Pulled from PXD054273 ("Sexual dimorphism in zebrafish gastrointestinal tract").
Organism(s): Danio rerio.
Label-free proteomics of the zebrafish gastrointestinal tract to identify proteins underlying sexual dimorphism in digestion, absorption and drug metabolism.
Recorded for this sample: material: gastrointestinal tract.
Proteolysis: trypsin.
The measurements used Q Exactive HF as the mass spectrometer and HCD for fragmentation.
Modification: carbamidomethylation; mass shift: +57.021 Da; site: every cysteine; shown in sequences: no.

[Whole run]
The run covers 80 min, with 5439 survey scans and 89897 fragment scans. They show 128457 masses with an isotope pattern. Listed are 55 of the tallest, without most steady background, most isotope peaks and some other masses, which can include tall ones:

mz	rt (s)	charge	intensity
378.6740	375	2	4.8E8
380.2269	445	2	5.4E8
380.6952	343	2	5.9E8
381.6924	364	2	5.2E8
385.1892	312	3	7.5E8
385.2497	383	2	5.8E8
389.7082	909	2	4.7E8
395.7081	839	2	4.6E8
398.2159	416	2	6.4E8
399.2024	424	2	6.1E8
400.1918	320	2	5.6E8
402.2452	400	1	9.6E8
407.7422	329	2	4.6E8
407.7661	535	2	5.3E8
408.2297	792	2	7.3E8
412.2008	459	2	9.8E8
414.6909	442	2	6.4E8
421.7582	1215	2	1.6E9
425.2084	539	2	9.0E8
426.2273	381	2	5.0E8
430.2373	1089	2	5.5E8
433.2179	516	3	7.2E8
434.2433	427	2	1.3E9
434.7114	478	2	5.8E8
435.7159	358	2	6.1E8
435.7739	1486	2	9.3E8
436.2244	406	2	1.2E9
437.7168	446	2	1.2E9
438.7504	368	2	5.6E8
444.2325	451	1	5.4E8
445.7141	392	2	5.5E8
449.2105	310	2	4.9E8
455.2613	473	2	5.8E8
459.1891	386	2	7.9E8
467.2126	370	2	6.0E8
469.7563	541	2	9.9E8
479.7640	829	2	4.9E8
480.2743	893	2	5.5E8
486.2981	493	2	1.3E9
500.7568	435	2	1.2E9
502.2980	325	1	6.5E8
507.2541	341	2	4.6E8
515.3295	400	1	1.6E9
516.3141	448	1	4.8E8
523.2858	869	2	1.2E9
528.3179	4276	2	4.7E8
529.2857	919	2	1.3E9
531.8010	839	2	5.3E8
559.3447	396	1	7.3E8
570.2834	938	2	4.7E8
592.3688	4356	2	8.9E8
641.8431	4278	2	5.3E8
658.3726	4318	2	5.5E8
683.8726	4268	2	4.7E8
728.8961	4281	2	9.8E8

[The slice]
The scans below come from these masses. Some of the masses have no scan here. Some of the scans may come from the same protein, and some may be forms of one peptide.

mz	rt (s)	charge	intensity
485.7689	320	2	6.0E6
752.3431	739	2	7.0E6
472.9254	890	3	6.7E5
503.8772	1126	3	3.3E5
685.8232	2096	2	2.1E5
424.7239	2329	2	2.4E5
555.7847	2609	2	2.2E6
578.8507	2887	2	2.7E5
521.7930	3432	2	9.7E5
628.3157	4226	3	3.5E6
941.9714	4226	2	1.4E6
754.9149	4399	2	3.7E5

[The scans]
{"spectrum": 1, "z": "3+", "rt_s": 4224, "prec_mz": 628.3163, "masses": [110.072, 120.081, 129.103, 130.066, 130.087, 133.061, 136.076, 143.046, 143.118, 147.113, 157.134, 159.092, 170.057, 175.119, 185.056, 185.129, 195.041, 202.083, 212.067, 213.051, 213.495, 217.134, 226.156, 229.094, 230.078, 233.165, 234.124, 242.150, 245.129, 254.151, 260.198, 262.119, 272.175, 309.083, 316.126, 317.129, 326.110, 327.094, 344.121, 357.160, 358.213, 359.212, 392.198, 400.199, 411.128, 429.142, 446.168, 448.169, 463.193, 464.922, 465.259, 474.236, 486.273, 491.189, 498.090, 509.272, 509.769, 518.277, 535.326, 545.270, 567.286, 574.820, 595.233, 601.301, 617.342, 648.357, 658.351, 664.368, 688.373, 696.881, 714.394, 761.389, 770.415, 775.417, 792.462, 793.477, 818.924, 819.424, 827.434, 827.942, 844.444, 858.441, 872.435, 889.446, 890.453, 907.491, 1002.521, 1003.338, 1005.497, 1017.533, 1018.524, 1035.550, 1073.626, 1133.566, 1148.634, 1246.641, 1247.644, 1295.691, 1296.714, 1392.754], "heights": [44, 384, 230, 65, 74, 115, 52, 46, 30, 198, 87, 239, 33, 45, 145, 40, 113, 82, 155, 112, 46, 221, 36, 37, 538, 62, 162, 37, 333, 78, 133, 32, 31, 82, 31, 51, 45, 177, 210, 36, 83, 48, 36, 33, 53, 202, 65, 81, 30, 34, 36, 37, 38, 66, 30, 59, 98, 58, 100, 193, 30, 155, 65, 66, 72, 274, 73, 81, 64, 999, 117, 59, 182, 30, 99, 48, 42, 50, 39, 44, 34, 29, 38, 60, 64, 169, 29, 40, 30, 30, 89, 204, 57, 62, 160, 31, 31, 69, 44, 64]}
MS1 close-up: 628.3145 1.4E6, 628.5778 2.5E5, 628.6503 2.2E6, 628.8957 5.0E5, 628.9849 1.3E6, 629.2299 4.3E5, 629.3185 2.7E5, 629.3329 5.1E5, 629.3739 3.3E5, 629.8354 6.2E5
Ions assigned:
- y1, 147.113
- y2, 260.198
- y4, 535.326
- y5, 664.368
- y6, 792.462
- y7, 907.491
- y8, 1035.550
- y8^2+, 518.277
- y9, 1148.634
- y9^2+, 574.820
- y10, 1295.691
- y10^2+, 648.357
- y11, 1392.754
- y11^2+, 696.881
- y12^2+, 770.415
- y13^2+, 827.434
- b2, 230.078
- b3, 344.121
- b4, 491.189
- y1-H2O, 129.103
- y1-NH3, 130.087
- y8-H2O, 1017.533
- y8-NH3, 1018.524
- y8-H2O^2+, 509.272
- y8-NH3^2+, 509.769
- y11-NH3^2+, 688.373
- y13-NH3^2+, 818.924
- b2-H2O, 212.067
- b2-NH3, 213.051
- b3-H2O, 326.110
- b3-NH3, 327.094
- a2, 202.083
- a3, 316.126
- a4, 463.193
- internal-FP-CO, 217.134
- internal-NN, 229.094
- internal-NF-CO, 234.124
- internal-IQ, 242.150
- internal-FP, 245.129
- internal-NF, 262.119
- internal-PFI, 358.213
- internal-FPF, 392.198
- internal-PFIQ, 486.273
- internal-PFIQD, 601.301
- Imm-F, 120.081
- y13-NH3^2+ isotope, 819.424
- y13^2+ isotope, 827.942
Candidates:
  DNNFPFIQDKEFQIK - 99%
Source protein: Galectin (lgals2a, Q6IQI2)

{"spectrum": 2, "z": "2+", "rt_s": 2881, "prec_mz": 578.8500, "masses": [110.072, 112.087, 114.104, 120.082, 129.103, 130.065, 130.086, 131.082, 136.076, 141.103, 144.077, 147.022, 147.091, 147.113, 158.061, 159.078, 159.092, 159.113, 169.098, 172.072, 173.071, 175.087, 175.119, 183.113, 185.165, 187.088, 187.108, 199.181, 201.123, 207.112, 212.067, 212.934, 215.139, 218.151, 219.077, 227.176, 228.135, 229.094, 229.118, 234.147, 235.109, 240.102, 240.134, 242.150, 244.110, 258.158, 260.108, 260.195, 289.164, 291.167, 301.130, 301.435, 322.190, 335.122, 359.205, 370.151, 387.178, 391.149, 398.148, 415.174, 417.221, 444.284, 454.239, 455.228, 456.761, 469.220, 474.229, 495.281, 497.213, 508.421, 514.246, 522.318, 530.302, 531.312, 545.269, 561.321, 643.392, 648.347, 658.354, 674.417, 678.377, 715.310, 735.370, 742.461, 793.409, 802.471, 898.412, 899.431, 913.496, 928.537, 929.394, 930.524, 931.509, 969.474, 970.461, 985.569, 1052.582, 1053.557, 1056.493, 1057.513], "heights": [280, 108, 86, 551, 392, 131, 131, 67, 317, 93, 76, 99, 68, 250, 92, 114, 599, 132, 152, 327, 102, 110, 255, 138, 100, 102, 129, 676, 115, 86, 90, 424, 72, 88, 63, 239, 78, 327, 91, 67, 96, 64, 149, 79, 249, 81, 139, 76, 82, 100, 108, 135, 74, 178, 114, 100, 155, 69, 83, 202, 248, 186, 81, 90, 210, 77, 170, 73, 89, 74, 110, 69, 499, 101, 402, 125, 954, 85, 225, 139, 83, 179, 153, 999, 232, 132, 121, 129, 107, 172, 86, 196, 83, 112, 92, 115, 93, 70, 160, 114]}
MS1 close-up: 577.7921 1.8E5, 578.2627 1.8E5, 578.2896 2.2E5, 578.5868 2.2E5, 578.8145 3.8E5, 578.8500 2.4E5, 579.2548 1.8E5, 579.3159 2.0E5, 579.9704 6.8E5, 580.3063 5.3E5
Ions assigned:
- y1, 147.113
- y2, 218.151
- y5, 561.321
- y6, 674.417
- y7, 802.471
- y8, 930.524
- y9^2+, 522.318
- b2, 227.176
- y1-H2O, 129.103
- y1-NH3, 130.086
- y2-NH3, 201.123
- y8-NH3, 913.496
- y8-H2O^2+, 456.761
- a2, 199.181
Candidates:
  LLQQIETIAK - 90%
Source protein: Collagen, type XXVIII, alpha 1b isoform X1 (col28a1b, A0AC58HF37)
Probable second peptide in the scan: NGGWVLIQNR, 2+, precursor 578.82. Ions: b2 172.072, y1 175.119, b3 229.094, y2 289.164, b4 415.174, y3 417.221, y4 530.302, y5 643.392, y6 742.461, y7 928.537

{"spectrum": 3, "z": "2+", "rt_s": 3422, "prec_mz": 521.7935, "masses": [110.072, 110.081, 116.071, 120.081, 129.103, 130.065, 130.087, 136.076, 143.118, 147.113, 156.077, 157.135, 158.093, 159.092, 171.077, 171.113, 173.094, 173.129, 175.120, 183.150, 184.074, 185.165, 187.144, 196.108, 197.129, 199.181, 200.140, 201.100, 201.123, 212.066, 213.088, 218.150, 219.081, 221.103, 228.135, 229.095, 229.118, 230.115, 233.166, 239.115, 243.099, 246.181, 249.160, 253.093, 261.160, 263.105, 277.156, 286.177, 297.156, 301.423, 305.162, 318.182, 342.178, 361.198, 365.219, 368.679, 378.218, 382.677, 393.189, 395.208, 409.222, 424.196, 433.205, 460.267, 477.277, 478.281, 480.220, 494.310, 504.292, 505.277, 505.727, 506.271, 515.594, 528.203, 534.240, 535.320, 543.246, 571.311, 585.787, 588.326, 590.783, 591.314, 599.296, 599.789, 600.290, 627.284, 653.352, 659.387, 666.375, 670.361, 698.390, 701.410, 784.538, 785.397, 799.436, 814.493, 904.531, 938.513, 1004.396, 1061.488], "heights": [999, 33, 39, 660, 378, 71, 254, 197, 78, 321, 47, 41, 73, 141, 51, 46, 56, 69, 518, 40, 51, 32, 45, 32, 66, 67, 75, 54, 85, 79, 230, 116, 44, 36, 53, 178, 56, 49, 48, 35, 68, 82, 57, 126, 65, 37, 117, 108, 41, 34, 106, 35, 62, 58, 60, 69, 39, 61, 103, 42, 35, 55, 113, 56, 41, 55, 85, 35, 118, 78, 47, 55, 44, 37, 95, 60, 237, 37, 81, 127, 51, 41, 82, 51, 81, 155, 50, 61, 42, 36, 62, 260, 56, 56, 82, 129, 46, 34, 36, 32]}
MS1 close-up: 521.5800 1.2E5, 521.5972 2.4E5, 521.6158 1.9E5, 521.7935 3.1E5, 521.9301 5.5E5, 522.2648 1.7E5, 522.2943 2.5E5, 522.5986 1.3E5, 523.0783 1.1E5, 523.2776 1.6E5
Ions assigned:
- y1, 175.120
- y2, 361.198
- y3, 460.267
- y4, 588.326
- y5, 701.410
- y6, 814.493
- b2, 229.095
- b3, 342.178
- y1-NH3, 158.093
- b2-NH3, 212.066
- a2, 201.100
- Imm-W, 159.092
Candidates:
  NNILQVWR - 99%
Source protein: Glycine--tRNA ligase (gars1, A0AB13A8A7)
Probable second peptide in the scan: HDLNFHTYGLFAK, 3+, precursor 521.60. Ions: y1 147.113, y2 218.150, b2 253.093, y3 365.219, b4 480.220, y5 535.320, y6 698.390, y7 799.436

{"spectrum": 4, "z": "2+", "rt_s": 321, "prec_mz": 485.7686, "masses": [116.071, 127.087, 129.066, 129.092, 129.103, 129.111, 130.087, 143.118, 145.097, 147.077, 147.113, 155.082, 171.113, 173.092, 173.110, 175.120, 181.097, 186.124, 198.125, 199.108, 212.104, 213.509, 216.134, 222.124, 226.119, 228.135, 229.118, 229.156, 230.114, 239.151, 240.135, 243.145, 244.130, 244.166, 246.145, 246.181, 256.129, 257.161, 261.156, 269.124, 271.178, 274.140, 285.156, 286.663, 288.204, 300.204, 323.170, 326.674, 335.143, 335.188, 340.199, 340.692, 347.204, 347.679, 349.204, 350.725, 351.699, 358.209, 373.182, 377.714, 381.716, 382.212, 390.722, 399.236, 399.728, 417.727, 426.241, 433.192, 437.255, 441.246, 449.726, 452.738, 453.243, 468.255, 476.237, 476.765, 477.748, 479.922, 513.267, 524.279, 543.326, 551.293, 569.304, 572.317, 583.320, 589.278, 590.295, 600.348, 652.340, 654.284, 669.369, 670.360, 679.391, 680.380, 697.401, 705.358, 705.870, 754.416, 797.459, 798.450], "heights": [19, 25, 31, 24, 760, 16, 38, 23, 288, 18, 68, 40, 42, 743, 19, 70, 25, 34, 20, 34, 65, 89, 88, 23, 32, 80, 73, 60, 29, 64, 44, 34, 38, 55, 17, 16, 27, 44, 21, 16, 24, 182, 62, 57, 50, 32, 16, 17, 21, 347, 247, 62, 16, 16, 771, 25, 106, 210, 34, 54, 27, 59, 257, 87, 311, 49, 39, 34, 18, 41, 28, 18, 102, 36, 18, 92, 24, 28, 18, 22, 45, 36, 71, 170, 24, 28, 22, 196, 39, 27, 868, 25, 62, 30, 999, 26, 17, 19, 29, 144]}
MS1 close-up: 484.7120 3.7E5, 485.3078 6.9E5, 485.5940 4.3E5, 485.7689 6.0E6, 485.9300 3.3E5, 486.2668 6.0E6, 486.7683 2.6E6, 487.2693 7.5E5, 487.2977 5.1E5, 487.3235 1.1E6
Ions assigned:
- y1, 147.113
- y2, 261.156
- y3, 358.209
- y5, 543.326
- y6, 600.348
- y7, 697.401
- y7^2+, 349.204
- y8, 798.450
- y8^2+, 399.728
- b2, 173.092
- b3, 274.140
- y1-H2O, 129.103
- y1-NH3, 130.087
- y2-H2O, 243.145
- y2-NH3, 244.130
- y3-H2O, 340.199
- y6-NH3, 583.320
- y7-NH3, 680.380
- y7-NH3^2+, 340.692
- y8-H2O^2+, 390.722
- y9-H2O^2+, 426.241
- b2-H2O, 155.082
- b3-H2O, 256.129
- a2, 145.097
- a3, 246.145
- precursor-H2O^2+, 476.765
- internal-TP-CO, 171.113
- internal-TP-H2O, 181.097
- internal-GK, 186.124
- internal-TP, 199.108
- internal-PN, 212.104
- internal-PGGKP, 437.255
- internal-PGGKPN, 551.293
Candidates:
  TATPGGKPNK - 99%
Source protein: Large ribosomal subunit protein eL33 (rpl35a, Q6DGM0)

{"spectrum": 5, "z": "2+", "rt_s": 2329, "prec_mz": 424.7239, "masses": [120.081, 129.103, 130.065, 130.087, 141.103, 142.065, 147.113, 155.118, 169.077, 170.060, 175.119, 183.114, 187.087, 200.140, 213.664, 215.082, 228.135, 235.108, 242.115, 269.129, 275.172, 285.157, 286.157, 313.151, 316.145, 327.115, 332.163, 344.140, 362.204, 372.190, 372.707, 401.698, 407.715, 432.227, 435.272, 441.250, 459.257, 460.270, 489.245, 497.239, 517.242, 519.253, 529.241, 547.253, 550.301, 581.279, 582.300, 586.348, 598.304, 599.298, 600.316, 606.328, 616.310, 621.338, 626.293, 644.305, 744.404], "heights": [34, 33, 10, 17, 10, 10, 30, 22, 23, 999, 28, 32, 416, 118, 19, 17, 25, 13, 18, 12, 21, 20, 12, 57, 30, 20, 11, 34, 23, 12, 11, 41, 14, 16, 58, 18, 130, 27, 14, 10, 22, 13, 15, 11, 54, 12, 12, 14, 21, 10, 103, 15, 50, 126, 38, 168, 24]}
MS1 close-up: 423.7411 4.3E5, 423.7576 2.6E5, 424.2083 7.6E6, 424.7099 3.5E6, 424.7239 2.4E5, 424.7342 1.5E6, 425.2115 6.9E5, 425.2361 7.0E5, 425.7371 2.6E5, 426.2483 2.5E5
Ions assigned: -
Candidates: no reliable match

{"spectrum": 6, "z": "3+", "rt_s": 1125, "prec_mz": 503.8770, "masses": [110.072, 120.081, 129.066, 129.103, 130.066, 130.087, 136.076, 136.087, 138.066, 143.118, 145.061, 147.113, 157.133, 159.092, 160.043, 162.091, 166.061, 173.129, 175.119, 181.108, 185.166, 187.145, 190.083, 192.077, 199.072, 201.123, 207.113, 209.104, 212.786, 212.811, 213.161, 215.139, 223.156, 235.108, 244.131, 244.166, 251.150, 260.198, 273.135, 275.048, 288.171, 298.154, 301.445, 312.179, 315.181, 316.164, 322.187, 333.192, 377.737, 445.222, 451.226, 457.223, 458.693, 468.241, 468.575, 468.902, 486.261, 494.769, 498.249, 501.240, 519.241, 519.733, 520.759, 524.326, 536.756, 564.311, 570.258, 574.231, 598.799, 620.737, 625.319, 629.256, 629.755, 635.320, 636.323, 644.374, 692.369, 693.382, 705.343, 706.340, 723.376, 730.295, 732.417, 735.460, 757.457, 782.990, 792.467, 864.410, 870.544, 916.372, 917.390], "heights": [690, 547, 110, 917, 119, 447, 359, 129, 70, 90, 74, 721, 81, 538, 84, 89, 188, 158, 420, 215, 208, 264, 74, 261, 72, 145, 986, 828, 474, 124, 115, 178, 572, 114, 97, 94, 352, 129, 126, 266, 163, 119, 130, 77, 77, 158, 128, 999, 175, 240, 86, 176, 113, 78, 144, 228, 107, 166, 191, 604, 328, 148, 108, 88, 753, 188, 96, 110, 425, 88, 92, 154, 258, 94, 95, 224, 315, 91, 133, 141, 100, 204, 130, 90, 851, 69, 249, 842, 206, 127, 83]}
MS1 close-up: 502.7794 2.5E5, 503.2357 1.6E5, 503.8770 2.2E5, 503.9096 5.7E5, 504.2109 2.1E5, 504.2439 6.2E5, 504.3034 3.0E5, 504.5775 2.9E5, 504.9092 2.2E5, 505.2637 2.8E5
Ions assigned:
- y1, 175.119
- y2, 312.179
- y4, 570.258
- y5, 730.295
- y6, 916.372
- y6^2+, 458.693
- y9^2+, 574.231
- b2, 235.108
- y10-H2O^2+, 629.256
- y10-NH3^2+, 629.755
- a2, 207.113
- Imm-H, 110.072
- Imm-F, 120.081
- Imm-W, 159.092
Candidates:
  SFQSGSWCEEHR - 80%
Source protein: Galectin (lgals2a, Q6IQI2), if the peptide is right

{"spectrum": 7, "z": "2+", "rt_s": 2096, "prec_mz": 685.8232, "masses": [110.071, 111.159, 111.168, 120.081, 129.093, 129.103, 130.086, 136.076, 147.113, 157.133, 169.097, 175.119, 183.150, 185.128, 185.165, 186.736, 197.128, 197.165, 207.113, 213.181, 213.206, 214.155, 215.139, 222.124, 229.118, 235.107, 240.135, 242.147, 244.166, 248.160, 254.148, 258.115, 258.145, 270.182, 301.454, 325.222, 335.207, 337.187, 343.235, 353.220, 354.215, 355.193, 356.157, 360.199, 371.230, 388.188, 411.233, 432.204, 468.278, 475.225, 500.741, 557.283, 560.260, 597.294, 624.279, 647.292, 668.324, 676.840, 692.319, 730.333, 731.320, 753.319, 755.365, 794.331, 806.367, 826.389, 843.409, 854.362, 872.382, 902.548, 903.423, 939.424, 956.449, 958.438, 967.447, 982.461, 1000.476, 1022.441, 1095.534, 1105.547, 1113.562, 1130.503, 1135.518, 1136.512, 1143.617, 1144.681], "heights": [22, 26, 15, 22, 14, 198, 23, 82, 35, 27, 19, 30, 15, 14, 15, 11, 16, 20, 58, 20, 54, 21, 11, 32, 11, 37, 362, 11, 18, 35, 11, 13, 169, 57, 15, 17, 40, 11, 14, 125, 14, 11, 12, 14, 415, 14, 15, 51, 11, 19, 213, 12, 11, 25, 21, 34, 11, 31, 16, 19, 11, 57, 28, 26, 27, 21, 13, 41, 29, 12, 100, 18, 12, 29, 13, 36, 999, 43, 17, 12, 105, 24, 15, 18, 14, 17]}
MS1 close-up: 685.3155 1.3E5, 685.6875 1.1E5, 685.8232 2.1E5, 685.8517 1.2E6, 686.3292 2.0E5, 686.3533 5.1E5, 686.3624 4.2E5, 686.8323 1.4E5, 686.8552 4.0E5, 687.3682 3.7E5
Ions assigned:
- y1, 175.119
- y3, 432.204
- y4, 560.260
- y5, 647.292
- y6, 794.331
- y8, 1022.441
- y9, 1135.518
- b2, 235.107
- y6-CH4SO, 730.333
- y7-CH4SO, 843.409
- y8-CH4SO, 958.438
- a2, 207.113
- Imm-Y, 136.076
- y9 isotope, 1136.512
Candidates:
  AYLDLM[+15.9949]SQPCR at M+1 - 60%
Source protein: glutathione transferase (gstt2, Q7SXG6), if the peptide is right

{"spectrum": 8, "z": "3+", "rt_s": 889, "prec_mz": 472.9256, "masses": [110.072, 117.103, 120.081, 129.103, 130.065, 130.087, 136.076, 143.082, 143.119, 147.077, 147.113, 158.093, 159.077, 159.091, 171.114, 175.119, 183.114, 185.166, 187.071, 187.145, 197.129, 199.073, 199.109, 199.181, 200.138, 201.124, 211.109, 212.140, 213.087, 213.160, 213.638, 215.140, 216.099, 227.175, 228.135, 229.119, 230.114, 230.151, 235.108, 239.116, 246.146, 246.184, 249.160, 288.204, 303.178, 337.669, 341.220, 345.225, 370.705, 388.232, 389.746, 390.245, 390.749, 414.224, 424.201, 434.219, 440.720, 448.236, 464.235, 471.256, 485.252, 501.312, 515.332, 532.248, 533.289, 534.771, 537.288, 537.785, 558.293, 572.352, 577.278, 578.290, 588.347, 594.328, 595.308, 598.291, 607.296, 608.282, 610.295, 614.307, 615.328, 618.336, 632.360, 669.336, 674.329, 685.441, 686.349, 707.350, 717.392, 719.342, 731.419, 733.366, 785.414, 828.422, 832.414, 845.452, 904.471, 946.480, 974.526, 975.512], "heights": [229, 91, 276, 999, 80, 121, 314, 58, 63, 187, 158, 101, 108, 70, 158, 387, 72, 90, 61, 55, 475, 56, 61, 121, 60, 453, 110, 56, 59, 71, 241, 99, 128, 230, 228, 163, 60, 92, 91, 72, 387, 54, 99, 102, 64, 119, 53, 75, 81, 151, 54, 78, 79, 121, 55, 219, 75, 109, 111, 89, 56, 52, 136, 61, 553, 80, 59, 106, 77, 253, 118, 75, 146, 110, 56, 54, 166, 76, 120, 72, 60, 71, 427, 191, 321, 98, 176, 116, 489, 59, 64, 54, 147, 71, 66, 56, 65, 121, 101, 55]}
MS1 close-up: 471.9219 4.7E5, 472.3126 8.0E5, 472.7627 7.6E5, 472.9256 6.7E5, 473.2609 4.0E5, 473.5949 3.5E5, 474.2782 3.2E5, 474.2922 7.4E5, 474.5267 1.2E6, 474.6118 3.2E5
Ions assigned:
- y1, 175.119
- y2, 303.178
- y3, 434.219
- y4, 533.289
- y5, 632.360
- y6, 731.419
- y8, 974.526
- b2, 216.099
- b5, 558.293
- b6, 686.349
- b7, 785.414
- y1-NH3, 158.093
- y5-NH3, 615.328
- b2-NH3, 199.073
Candidates:
  SQVKDQVVVMQR - 99%
Source protein: Fibrinogen alpha chain (fga, B8A5L6)

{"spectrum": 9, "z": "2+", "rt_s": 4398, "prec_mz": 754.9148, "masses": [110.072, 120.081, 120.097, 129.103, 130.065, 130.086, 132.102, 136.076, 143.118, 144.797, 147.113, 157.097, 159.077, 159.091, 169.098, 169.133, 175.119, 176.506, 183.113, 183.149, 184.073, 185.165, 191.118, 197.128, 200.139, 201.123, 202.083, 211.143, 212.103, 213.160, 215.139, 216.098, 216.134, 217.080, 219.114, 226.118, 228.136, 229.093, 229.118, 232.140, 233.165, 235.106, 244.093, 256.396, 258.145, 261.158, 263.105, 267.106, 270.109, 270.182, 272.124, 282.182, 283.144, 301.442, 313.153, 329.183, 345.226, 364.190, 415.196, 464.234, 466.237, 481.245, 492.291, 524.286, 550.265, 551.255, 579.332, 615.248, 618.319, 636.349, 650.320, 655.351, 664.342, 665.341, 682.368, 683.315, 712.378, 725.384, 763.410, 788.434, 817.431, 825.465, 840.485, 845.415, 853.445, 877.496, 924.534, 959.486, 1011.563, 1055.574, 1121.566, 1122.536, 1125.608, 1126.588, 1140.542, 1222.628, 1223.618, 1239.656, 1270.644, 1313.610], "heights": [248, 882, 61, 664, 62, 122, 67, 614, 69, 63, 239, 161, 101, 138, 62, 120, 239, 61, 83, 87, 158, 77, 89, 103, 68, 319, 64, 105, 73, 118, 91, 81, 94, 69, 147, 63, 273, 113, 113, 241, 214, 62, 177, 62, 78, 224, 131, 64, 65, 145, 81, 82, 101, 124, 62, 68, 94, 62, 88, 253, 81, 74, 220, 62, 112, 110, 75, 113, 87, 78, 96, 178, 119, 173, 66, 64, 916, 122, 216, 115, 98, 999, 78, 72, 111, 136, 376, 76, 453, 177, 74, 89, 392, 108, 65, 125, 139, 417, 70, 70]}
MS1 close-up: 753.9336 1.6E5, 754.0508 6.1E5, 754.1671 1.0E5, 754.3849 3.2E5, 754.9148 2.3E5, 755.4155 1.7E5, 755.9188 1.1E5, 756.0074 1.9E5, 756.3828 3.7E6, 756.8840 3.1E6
Ions assigned:
- y1, 175.119
- y2, 232.140
- y3, 345.226
- y4, 492.291
- y5, 655.351
- y6, 712.378
- y7, 825.465
- y8, 924.534
- y9, 1011.563
- y10, 1125.608
- y11, 1239.656
- b2, 157.097
- b3, 270.182
- y11-NH3, 1222.628
- b5-NH3, 481.245
- a2, 129.103
- internal-NS-H2O, 184.073
- internal-VI-CO, 185.165
- internal-IN-CO, 200.139
- internal-NS, 202.083
- internal-VI, 213.160
- internal-IN, 228.136
- internal-NN, 229.093
- internal-FI-CO, 233.165
- internal-FI, 261.158
- internal-NNSV, 415.196
- Imm-F, 120.081
- Imm-Y, 136.076
Candidates:
  GVINNSVLGYFIGR - 99%
Source protein: Glycine--tRNA ligase (gars1, A0AB13A8A7)

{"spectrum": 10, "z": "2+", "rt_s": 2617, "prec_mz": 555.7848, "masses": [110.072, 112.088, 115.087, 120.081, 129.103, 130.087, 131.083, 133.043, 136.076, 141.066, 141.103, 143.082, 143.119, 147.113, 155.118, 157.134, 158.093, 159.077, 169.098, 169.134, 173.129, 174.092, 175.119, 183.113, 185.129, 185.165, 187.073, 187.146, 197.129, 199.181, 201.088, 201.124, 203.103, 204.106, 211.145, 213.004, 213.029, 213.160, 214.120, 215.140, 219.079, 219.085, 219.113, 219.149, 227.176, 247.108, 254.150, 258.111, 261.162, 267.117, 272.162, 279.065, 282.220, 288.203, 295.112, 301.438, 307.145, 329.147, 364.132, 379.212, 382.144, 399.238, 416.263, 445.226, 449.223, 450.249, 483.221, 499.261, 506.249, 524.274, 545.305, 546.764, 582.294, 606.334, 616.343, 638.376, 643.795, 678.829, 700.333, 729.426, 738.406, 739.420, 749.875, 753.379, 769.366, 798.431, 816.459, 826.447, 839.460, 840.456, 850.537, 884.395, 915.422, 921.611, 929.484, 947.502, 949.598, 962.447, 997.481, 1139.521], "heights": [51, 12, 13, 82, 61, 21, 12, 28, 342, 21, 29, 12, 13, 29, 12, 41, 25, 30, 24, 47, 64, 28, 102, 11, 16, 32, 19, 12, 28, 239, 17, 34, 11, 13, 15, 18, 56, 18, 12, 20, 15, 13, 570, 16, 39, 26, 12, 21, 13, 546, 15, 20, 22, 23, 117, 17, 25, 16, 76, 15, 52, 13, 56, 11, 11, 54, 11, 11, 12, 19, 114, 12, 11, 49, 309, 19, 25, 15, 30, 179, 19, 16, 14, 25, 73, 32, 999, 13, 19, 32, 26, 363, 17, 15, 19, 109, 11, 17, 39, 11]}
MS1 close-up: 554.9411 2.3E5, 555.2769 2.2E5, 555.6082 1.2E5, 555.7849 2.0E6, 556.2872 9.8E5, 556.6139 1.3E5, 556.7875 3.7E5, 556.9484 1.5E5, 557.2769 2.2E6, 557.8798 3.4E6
Ions assigned:
- y1, 175.119
- y2, 288.203
- y3, 416.263
- y4, 545.305
- y5, 616.343
- y6, 729.426
- y7, 816.459
- y8, 947.502
- b2, 295.112
- b3, 382.144
- y1-NH3, 158.093
- y3-NH3, 399.238
- y8-H2O, 929.484
- b3-H2O, 364.132
- a2, 267.117
- internal-LA-CO, 157.134
- internal-SL-CO, 173.129
- internal-SL-H2O, 183.113
- internal-LA, 185.129
- internal-AE, 201.088
- internal-SL, 201.124
- internal-MS, 219.079
- internal-SLA-H2O, 254.150
- internal-EQ, 258.111
- internal-SLA, 272.162
- internal-AEQ, 329.147
- Imm-R-NH3, 112.088
- Imm-Y, 136.076
Candidates:
  YMSLAEQLR - 99%
Source protein: Fibrinogen alpha chain (fga, B8A5L6)

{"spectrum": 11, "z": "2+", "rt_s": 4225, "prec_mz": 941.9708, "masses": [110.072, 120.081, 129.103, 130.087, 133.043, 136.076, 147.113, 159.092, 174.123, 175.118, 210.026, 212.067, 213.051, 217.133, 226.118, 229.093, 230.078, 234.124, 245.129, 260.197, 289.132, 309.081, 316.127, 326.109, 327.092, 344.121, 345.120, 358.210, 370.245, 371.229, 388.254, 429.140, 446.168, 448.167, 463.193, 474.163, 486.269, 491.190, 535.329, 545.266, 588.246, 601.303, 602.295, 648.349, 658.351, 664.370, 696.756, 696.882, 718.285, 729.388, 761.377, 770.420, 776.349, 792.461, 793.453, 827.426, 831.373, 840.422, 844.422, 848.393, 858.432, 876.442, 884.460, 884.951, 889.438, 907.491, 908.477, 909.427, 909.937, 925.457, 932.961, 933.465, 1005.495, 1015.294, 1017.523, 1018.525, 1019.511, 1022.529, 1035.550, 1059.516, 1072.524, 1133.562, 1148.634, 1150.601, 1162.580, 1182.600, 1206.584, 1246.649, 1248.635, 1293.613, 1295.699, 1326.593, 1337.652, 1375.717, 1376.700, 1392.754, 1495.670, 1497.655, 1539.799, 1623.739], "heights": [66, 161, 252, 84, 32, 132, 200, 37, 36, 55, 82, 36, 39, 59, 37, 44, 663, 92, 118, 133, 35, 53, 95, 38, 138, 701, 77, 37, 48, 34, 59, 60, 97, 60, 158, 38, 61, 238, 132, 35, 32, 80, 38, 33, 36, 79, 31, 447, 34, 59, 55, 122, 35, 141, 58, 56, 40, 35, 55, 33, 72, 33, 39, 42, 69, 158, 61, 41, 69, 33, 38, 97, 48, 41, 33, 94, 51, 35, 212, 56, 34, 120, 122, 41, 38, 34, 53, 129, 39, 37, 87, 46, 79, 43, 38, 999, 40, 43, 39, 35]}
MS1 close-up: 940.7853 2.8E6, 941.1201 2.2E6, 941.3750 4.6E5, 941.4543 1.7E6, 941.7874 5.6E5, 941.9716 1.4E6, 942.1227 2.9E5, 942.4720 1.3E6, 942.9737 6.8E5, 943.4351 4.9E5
Same neutral mass as scan 1, in a different charge state and at about the same time. Recurring here: scan 1's y8, y9, y10, y10^2+, y11, y11^2+, y12^2+ and y13^2+.
Ions assigned:
- y1, 147.113
- y2, 260.197
- y3, 388.254
- y4, 535.329
- y5, 664.370
- y6, 792.461
- y7, 907.491
- y8, 1035.550
- y9, 1148.634
- y10, 1295.699
- y10^2+, 648.349
- y11, 1392.754
- y11^2+, 696.882
- y12^2+, 770.420
- y13^2+, 827.426
- y14^2+, 884.460
- b2, 230.078
- b3, 344.121
- b4, 491.190
- b5, 588.246
- b7, 848.393
- b12, 1495.670
- b13, 1623.739
- y1-H2O, 129.103
- y1-NH3, 130.087
- y3-H2O, 370.245
- y3-NH3, 371.229
- y8-NH3, 1018.525
- y11-NH3, 1375.717
- b2-H2O, 212.067
- b2-NH3, 213.051
- b3-H2O, 326.109
- b3-NH3, 327.092
- b4-NH3, 474.163
- b6-NH3, 718.285
- b7-NH3, 831.373
- a3, 316.127
- a4, 463.193
- precursor-H2O^2+, 932.961
- precursor-NH3^2+, 933.465
- internal-FP-CO, 217.133
- internal-NN, 229.093
- internal-FP, 245.129
- internal-PFI, 358.210
- internal-PFIQ, 486.269
- internal-PFIQD, 601.303
- Imm-F, 120.081
Candidates:
  DNNFPFIQDKEFQIK - 99%
Source protein: Galectin (lgals2a, Q6IQI2)

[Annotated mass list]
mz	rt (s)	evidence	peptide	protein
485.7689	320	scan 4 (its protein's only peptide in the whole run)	TATPGGKPNK	rpl35a (rests on one peptide)
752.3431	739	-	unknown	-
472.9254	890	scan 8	SQVKDQVVVMQR	fga
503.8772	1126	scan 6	SFQSGSWCEEHR (uncertain)	lgals2a, if the peptide is right
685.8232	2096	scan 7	AYLDLM[+15.9949]SQPCR at M+1 (uncertain)	gstt2, if the peptide is right
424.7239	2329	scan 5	unknown	-
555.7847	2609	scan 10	YMSLAEQLR	fga
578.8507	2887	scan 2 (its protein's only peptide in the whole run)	LLQQIETIAK	col28a1b (rests on one peptide)
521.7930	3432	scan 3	NNILQVWR	gars1
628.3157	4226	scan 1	DNNFPFIQDKEFQIK	lgals2a
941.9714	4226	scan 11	DNNFPFIQDKEFQIK	lgals2a
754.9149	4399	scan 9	GVINNSVLGYFIGR	gars1

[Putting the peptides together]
- Scans 3 and 9: 2 peptides of Glycine--tRNA ligase (gars1, A0AB13A8A7). These scans cover residues 169-176 and 409-422 of its 749 residues.
- Scans 8 and 10: 2 peptides of Fibrinogen alpha chain (fga, B8A5L6). These scans cover residues 123-131 and 153-164 of its 684 residues.